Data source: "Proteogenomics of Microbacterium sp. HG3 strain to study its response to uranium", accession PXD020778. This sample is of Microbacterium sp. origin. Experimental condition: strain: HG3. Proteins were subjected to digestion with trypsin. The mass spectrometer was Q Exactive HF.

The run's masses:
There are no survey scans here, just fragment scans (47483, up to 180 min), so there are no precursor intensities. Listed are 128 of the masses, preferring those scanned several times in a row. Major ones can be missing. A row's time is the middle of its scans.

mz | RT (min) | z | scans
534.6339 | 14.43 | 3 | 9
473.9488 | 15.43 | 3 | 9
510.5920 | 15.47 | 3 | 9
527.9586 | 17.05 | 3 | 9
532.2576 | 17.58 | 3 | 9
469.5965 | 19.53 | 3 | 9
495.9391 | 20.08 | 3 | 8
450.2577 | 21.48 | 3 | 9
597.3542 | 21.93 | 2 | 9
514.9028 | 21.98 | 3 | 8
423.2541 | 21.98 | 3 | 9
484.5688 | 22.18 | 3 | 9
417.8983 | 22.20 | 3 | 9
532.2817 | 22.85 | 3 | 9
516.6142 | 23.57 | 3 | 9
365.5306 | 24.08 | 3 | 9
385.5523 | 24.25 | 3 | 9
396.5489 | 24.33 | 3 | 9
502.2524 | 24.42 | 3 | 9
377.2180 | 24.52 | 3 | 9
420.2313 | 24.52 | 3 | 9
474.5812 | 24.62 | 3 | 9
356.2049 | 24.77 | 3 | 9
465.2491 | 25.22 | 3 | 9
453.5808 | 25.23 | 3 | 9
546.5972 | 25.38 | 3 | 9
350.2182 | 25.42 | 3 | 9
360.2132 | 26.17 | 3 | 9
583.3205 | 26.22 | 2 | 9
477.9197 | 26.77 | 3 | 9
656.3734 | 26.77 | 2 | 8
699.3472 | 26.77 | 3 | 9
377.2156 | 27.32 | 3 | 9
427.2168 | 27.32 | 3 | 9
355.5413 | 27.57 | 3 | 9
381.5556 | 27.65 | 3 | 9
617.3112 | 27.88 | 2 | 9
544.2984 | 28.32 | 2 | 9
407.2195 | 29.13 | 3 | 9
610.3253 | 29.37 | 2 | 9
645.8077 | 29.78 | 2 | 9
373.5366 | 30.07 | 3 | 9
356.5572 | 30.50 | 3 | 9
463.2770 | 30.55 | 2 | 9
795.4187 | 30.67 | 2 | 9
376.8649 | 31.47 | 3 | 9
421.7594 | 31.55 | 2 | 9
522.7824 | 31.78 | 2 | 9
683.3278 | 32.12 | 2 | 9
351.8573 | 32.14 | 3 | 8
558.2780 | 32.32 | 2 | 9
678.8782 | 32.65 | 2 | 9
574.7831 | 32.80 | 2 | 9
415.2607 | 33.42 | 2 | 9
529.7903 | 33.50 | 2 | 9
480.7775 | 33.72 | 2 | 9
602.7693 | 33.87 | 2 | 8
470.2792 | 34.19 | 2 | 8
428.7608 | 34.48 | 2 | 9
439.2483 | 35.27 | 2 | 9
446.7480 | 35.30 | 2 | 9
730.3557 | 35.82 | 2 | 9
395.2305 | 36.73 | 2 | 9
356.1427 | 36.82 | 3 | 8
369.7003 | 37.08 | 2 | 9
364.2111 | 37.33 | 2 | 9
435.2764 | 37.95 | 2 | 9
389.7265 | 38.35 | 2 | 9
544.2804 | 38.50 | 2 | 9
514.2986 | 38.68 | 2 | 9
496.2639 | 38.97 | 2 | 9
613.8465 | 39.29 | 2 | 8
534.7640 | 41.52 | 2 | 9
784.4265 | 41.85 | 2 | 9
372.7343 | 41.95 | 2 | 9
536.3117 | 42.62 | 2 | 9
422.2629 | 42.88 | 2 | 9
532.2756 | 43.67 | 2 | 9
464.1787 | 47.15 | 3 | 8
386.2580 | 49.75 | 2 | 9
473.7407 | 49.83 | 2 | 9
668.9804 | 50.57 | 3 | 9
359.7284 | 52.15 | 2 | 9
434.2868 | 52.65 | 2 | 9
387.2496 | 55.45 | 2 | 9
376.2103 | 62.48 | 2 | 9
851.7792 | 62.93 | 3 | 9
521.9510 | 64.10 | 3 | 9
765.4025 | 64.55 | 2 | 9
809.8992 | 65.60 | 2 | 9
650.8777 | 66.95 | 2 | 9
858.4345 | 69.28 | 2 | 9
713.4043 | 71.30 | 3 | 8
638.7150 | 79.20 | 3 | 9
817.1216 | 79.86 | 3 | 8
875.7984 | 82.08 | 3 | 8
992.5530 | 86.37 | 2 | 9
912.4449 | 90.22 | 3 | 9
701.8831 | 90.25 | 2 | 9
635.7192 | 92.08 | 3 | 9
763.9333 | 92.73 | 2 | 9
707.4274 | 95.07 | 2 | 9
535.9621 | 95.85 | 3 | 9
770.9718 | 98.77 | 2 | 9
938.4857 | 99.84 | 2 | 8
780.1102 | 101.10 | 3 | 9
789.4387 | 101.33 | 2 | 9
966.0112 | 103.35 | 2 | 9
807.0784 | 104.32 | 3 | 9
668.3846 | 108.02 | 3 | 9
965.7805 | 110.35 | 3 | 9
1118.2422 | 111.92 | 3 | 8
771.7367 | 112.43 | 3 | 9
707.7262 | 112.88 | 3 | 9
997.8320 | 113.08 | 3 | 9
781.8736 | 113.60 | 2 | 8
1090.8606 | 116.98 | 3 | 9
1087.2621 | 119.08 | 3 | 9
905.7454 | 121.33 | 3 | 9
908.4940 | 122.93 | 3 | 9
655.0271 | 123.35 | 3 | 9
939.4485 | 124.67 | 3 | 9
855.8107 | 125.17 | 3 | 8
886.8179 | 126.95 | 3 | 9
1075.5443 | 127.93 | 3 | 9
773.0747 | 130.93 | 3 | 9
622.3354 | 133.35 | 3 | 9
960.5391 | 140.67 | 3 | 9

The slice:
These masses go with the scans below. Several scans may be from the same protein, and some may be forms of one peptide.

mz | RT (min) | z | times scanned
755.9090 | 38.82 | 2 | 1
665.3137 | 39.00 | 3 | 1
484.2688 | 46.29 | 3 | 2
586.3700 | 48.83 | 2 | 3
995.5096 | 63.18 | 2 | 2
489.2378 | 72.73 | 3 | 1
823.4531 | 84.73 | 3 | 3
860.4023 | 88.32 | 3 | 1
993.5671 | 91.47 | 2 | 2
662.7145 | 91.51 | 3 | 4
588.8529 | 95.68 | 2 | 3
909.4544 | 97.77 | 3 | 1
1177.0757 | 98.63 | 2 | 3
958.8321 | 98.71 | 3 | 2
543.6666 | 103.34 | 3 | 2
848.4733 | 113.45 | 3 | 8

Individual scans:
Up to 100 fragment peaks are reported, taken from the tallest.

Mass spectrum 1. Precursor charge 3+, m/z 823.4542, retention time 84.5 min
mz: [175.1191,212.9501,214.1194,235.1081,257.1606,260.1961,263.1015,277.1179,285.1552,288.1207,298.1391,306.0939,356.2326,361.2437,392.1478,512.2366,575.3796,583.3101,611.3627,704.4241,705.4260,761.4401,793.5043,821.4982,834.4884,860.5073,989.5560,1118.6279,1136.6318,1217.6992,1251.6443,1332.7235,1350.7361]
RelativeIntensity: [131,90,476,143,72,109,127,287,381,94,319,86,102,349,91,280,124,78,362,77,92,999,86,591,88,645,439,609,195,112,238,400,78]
Sequence: GGVAVARPLPAEVDFEVGETITIK 99%
Protein: Transcription termination/antitermination protein NusG (nusG, A0AAJ5SHC6, Microbacterium maritypicum)
Ion assignments: 214.1194: b3, 235.1081: int. DF-CO, 257.1606: a4, 260.1961: y2, 263.1015: int. DF, 277.1179: int. FE, 285.1552: b4, 288.1207: int. GET, 298.1391: int. PAE, 361.2437: y3, 392.1478: int. DFE, 512.2366: int. PAEVD, 575.3796: y5, 611.3627: b7, 704.4241: y6, 761.4401: y7, 793.5043: a9, 821.4982: b9, 860.5073: y8, 989.5560: y9, 1118.6279: b12, 1136.6318: y10, 1217.6992: b13, 1251.6443: y11, 1332.7235: b14

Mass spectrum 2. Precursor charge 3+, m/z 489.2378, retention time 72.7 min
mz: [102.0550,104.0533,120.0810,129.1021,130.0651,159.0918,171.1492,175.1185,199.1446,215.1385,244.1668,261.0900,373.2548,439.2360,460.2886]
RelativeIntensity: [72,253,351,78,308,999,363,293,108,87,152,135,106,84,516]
Sequence: MELTEDTWSVVR 90%
Protein: Transcription termination/antitermination protein NusG (nusG, A0AAJ5SHC6, Microbacterium maritypicum)
Ion assignments: 102.0550: imm. E, 104.0533: imm. M, 159.0918: imm. W, 171.1492: int. VV-CO, 175.1185: y1, 199.1446: int. VV, 215.1385: int. LT, 261.0900: b2, 373.2548: y3, 460.2886: y4

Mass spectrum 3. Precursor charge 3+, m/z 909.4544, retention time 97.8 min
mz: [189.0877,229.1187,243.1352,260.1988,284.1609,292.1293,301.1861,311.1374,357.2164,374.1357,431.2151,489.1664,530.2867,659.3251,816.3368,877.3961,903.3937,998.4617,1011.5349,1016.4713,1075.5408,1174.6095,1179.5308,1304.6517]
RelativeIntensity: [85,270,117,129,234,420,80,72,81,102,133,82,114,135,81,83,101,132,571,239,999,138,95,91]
Sequence: STLEVEDEIYQIEVPM[Oxidation]EDVVEIK as its M+3 isotope 90%
Protein: Transcription termination/antitermination protein NusG (nusG, A0AAJ5SHC6, Microbacterium maritypicum)
Ion assignments: 189.0877: b2, 229.1187: int. EV, 243.1352: int. LE, 260.1988: y2, 284.1609: b3-H2O, 292.1293: int. YQ, 431.2151: b4, 489.1664: int. PM[Oxidation]ED, 530.2867: b5, 659.3251: b6, 903.3937: b8, 998.4617: b9-H2O, 1011.5349: y9-CH4SO, 1016.4713: b9, 1075.5408: y9, 1174.6095: y10, 1179.5308: b10

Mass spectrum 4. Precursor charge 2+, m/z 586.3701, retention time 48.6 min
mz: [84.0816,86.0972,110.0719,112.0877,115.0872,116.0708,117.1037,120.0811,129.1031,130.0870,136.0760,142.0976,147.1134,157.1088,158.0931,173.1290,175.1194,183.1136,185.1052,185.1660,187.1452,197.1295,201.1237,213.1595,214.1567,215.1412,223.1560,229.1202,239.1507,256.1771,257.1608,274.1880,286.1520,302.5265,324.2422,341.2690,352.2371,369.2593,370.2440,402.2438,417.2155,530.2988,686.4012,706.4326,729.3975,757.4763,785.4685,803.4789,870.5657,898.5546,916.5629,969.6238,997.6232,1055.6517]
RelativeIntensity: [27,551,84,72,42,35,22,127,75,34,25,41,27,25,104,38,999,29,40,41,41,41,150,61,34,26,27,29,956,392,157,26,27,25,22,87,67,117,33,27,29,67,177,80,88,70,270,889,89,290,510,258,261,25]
Sequence: VRIPGYVLVR 99%
Protein: Transcription termination/antitermination protein NusG (nusG, A0AAJ5SHC6, Microbacterium maritypicum)
Ion assignments: 86.0972: imm. L/I, 112.0877: imm. R-NH3, 136.0760: imm. Y, 157.1088: y1-H2O, 158.0931: y1-NH3, 175.1194: y1, 185.1660: int. VL-CO, 213.1595: int. VL, 239.1507: b2-NH3, 256.1771: b2, 257.1608: y2-NH3, 274.1880: y2, 341.2690: a3, 352.2371: b3-NH3, 369.2593: b3, 370.2440: y3-NH3, 402.2438: y7++, 417.2155: int. PGYV, 530.2988: int. PGYVL, 686.4012: b6, 706.4326: y6, 757.4763: a7, 785.4685: b7, 803.4789: y7, 898.5546: b8, 916.5629: y8, 969.6238: a9, 997.6232: b9

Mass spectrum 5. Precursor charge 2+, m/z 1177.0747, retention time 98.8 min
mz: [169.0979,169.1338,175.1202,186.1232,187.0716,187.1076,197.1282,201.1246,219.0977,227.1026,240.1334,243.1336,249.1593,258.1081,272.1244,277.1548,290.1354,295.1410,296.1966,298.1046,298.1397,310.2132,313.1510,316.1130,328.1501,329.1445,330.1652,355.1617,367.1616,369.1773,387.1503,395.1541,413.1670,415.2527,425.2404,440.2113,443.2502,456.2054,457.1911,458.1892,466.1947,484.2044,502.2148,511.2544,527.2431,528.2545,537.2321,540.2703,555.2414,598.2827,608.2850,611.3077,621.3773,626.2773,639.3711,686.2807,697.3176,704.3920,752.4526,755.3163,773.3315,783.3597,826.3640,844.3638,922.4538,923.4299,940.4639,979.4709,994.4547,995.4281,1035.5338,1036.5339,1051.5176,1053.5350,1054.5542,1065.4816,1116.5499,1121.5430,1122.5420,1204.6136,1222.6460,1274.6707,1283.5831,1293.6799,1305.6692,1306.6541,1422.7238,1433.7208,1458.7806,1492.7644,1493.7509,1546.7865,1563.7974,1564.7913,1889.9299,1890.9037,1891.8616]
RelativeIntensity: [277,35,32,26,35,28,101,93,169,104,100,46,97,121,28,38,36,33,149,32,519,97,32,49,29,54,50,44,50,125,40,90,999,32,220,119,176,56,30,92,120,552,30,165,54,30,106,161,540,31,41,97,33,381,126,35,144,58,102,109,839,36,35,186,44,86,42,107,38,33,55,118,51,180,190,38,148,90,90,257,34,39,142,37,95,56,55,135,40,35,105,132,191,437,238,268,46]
Sequence: none found

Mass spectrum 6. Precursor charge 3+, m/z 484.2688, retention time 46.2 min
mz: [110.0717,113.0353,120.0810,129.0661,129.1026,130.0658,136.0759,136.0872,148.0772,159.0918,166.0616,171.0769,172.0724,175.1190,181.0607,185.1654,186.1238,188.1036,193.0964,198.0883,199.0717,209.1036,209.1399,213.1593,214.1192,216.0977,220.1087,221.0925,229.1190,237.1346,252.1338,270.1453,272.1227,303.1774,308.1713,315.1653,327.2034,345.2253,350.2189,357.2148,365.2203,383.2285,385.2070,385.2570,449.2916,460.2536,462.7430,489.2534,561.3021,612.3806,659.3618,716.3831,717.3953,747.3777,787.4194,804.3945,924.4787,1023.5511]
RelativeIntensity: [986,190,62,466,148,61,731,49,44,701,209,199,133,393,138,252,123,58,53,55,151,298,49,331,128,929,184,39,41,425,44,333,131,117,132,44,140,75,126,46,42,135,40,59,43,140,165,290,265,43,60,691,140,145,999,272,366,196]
Sequence: TNVLVHAGGIWQR 99%
Ion assignments: 110.0717: imm. H, 129.0661: int. AG, 159.0918: imm. W, 175.1190: y1, 185.1654: int. VL-CO, 186.1238: int. NV-CO, 188.1036: a2, 198.0883: b2-H2O, 199.0717: b2-NH3, 209.1036: int. HA, 209.1399: int. VH-CO, 213.1593: int. VL, 214.1192: int. NV, 216.0977: b2, 237.1346: int. VH, 303.1774: y2, 308.1713: int. VHA, 315.1653: b3, 327.2034: int. NVL, 350.2189: int. LVH, 462.7430: y8++, 489.2534: y3, 659.3618: y5, 716.3831: y6, 787.4194: y7, 924.4787: y8, 1023.5511: y9

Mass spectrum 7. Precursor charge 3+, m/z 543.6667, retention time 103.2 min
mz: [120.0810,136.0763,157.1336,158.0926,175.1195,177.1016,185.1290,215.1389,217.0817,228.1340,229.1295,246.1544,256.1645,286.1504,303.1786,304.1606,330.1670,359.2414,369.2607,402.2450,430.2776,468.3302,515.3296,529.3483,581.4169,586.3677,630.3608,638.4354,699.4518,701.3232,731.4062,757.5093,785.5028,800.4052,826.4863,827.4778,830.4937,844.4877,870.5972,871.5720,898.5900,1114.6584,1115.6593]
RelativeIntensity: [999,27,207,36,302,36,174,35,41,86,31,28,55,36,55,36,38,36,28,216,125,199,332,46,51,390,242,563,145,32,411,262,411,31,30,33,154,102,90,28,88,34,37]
Sequence: RLVVLGFLTDIVQR 99%
Protein: Fe-S cluster assembly protein SufD (sufD, A0AAJ6AR92, Microbacterium maritypicum)
Ion assignments: 120.0810: imm. F, 158.0926: y1-NH3, 175.1195: y1, 215.1389: int. LT, 217.0817: int. TD, 228.1340: int. VQ, 286.1504: y2-NH3, 303.1786: y2, 330.1670: int. LTD, 369.2607: b3, 402.2450: y3, 468.3302: b4, 515.3296: y4, 581.4169: b5, 630.3608: y5, 638.4354: b6, 731.4062: y6, 757.5093: a7, 785.5028: b7, 826.4863: y7-H2O, 844.4877: y7, 870.5972: a8, 898.5900: b8, 1114.6584: b10, 1115.6593: b10 isotope

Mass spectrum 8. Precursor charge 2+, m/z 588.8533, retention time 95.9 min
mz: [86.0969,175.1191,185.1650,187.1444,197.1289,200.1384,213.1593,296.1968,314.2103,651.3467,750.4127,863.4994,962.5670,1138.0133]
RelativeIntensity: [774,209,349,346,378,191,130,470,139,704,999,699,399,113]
Sequence: LTVLVSLFER 99%
Protein: Transcription termination/antitermination protein NusG (nusG, A0AAJ5SHC6, Microbacterium maritypicum)
Ion assignments: 86.0969: imm. L/I, 175.1191: y1, 185.1650: int. VL-CO, 187.1444: a2, 197.1289: b2-H2O, 213.1593: int. VL, 296.1968: b3-H2O, 314.2103: b3, 651.3467: y5, 750.4127: y6, 863.4994: y7, 962.5670: y8

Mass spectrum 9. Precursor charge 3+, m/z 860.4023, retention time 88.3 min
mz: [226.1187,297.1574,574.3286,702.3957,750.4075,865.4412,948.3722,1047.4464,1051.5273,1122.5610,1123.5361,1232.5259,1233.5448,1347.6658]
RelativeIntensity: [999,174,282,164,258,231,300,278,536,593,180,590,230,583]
Sequence: DTSGTHSDFVNAPQAWDSEFVIR 90%
Ion assignments: 226.1187: int. PQ, 297.1574: int. APQ, 750.4075: y6, 865.4412: y7, 948.3722: b9, 1047.4464: b10, 1051.5273: y8, 1122.5610: y9, 1232.5259: b12, 1347.6658: y11

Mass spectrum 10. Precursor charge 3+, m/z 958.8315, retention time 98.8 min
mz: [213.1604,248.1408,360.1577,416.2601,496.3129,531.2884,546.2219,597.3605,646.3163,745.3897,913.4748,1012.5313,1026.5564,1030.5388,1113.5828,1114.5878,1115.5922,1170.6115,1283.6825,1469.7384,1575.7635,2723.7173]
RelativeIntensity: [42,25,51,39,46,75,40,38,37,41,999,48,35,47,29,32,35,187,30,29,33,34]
Sequence: LVTTVTQGETPFDAEIGSLPAVDDLQR as its M+2 isotope 90%
Ion assignments: 213.1604: b2, 360.1577: int. PFD, 416.2601: y3, 496.3129: b5-H2O, 531.2884: y4, 597.3605: b6-H2O, 646.3163: y5, 745.3897: y6, 913.4748: y8, 1012.5313: b10-H2O, 1026.5564: y9, 1030.5388: b10, 1113.5828: y10, 1114.5878: y10 isotope, 1115.5922: y10 2nd isotope, 1170.6115: y11, 1283.6825: y12

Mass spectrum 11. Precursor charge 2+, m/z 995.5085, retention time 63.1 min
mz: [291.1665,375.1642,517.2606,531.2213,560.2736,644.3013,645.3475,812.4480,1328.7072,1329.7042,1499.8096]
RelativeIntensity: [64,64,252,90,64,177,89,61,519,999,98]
Sequence: EGSFAGLPGSISEIKPESGK 60%
Protein: Transcription termination/antitermination protein NusG (nusG, A0AAJ5SHC6, Microbacterium maritypicum), if the peptide is right
Ion assignments: 291.1665: y3, 517.2606: y5, 531.2213: b6-H2O, 644.3013: b7-H2O, 645.3475: y6, 1328.7072: y13

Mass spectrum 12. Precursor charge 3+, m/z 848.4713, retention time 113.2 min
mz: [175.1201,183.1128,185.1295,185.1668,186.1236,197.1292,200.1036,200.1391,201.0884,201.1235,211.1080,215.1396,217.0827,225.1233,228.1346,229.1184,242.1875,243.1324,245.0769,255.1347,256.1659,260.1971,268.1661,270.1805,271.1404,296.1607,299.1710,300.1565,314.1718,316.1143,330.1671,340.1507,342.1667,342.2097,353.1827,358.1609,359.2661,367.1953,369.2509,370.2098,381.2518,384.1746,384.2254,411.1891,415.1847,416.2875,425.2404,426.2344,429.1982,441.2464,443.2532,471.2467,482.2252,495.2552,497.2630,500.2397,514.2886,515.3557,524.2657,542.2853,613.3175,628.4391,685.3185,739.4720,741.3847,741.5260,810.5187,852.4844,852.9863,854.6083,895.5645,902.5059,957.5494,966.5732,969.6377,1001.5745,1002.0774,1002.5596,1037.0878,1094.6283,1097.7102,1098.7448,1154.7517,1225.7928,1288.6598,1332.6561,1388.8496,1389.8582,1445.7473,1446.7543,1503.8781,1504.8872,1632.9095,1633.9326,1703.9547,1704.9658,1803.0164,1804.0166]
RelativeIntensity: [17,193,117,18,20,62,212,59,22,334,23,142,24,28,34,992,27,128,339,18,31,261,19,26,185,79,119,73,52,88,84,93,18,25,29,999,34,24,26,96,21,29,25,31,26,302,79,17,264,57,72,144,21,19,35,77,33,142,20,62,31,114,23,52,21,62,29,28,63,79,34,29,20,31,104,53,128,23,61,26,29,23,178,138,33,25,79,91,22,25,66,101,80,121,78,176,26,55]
Sequence: LDELAAQVAEDYAGKDLLLVGVLK 99%
Ion assignments: 185.1295: int. LA, 186.1236: int. GK, 200.1036: int. AQ, 200.1391: int. QV-CO, 201.0884: int. AE, 201.1235: a2, 211.1080: b2-H2O, 215.1396: int. EL-CO, 217.0827: int. DE-CO, 225.1233: int. EL-H2O, 228.1346: int. QV, 229.1184: b2, 242.1875: y2-H2O, 243.1324: int. EL, 245.0769: int. DE, 256.1659: int. LAA, 260.1971: y2, 270.1805: int. LVG, 271.1404: int. AAQ, 296.1607: int. ELA-H2O, 299.1710: int. AQV, 300.1565: int. VAE, 314.1718: int. ELA, 316.1143: int. AED, 330.1671: a3, 340.1507: b3-H2O, 358.1609: b3, 359.2661: y3, 369.2509: int. LVGV, 370.2098: int. AAQV, 384.2254: int. LAAQ, 415.1847: int. VAED, 416.2875: y4, 429.1982: int. DELA, 443.2532: a4, 471.2467: b4, 514.2886: a5, 515.3557: y5, 524.2657: b5-H2O, 542.2853: b5, 613.3175: b6, 628.4391: y6, 741.3847: b7, 741.5260: y7, 852.4844: y16++, 854.6083: y8, 957.5494: y18-NH3++, 969.6377: y9, 1001.5745: y19++, 1037.0878: y20++, 1154.7517: y11, 1225.7928: y12, 1388.8496: y13, 1389.8582: y13 isotope, 1503.8781: y14, 1504.8872: y14 isotope, 1632.9095: y15, 1703.9547: y16, 1803.0164: y17

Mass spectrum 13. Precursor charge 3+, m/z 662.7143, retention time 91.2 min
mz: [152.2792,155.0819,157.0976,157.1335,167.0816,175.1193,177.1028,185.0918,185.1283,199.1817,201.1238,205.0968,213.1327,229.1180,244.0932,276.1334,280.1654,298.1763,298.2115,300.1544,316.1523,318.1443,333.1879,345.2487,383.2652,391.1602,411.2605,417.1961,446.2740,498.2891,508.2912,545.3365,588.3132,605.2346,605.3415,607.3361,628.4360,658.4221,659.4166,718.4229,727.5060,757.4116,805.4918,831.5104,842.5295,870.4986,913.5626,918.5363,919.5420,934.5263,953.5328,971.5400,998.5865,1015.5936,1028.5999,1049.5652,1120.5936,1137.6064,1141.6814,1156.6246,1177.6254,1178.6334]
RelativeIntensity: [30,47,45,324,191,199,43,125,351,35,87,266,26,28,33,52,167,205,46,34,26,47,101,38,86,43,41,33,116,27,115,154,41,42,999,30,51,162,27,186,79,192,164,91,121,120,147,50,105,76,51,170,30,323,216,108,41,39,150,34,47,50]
Sequence: KLAELSDITPSLLPGYLR 99%
Ion assignments: 175.1193: y1, 280.1654: int. PSL-H2O, 298.1763: int. PSL, 316.1523: int. LSD, 318.1443: int. PGY, 411.2605: int. PSLL, 417.1961: int. SDIT, 508.2912: y4, 588.3132: y5-NH3, 605.3415: y5, 718.4229: y6, 757.4116: b7, 831.5104: y7, 870.4986: b8, 918.5363: y8, 953.5328: b9-H2O, 971.5400: b9, 1015.5936: y9, 1137.6064: b11-H2O

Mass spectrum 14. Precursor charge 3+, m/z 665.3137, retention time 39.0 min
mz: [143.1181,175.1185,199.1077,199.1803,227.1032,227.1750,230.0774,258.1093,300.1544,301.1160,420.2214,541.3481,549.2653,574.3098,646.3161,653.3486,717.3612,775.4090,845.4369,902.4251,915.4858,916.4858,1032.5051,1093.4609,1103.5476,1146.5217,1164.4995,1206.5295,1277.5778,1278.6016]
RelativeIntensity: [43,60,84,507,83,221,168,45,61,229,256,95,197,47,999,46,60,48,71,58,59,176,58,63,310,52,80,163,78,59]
Sequence: IGYTLHYEDGGAAPETSGR 90%
Protein: DNA primase (dnaG, A0ACD4BBE6, Microbacterium maritypicum)
Ion assignments: 143.1181: a2, 175.1185: y1, 199.1077: int. PE-CO, 227.1032: int. PE, 230.0774: int. DGG, 301.1160: int. DGGA, 420.2214: y4, 549.2653: y5, 646.3161: y6, 717.3612: y7, 902.4251: y10, 1146.5217: y12, 1206.5295: b11, 1277.5778: b12

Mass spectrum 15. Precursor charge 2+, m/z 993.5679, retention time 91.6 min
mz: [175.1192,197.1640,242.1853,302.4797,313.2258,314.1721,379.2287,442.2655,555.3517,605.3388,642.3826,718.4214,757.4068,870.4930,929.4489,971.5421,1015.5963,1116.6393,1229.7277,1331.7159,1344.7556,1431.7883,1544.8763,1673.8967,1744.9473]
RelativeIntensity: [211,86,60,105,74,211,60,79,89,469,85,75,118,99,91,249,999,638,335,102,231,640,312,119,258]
The same neutral mass as scan 13, in a different charge state and at about the same time. Recurring here: scan 13's b7, b8, b9, y1, y5, y6 and y9.
Sequence: KLAELSDITPSLLPGYLR 99%
Ion assignments: 175.1192: y1, 242.1853: b2, 313.2258: b3, 314.1721: int. LAE, 442.2655: b4, 555.3517: b5, 605.3388: y5, 642.3826: b6, 718.4214: y6, 757.4068: b7, 870.4930: b8, 971.5421: b9, 1015.5963: y9, 1116.6393: y10, 1229.7277: y11, 1344.7556: y12, 1431.7883: y13, 1544.8763: y14, 1673.8967: y15, 1744.9473: y16

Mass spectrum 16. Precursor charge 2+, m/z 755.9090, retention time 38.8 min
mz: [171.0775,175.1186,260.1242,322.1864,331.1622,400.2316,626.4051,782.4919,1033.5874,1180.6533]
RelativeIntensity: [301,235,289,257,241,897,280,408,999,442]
Sequence: STAAFGGHGVILPQR 99%
Ion assignments: 171.0775: b2-H2O, 175.1186: y1, 260.1242: b3, 331.1622: b4, 400.2316: y3, 626.4051: y5, 782.4919: y7, 1033.5874: y10, 1180.6533: y11

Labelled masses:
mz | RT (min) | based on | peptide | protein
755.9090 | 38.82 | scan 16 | STAAFGGHGVILPQR | -
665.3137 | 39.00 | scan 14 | IGYTLHYEDGGAAPETSGR | dnaG
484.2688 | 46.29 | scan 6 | TNVLVHAGGIWQR | -
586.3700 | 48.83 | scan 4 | VRIPGYVLVR | nusG
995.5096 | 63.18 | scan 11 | EGSFAGLPGSISEIKPESGK (uncertain) | nusG, if the peptide is right
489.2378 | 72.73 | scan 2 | MELTEDTWSVVR | nusG
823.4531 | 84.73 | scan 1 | GGVAVARPLPAEVDFEVGETITIK | nusG
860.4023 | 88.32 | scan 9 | DTSGTHSDFVNAPQAWDSEFVIR | -
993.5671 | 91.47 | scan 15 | KLAELSDITPSLLPGYLR | -
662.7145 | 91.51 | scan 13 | KLAELSDITPSLLPGYLR | -
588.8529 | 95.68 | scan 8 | LTVLVSLFER | nusG
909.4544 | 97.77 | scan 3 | STLEVEDEIYQIEVPM[Oxidation]EDVVEIK as its M+3 isotope | nusG
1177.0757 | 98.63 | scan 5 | unassigned | -
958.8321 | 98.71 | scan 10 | LVTTVTQGETPFDAEIGSLPAVDDLQR as its M+2 isotope | -
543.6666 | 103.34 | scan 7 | RLVVLGFLTDIVQR | sufD
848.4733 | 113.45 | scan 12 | LDELAAQVAEDYAGKDLLLVGVLK | -

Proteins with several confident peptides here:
- Scans 1, 2, 3, 4 and 8: 5 peptides of Transcription termination/antitermination protein NusG (nusG, A0AAJ5SHC6, Microbacterium maritypicum). These scans cover residues 180-202, 212-233, 279-302 and 323-332 of its 347 residues. Scan 11 may belong here too.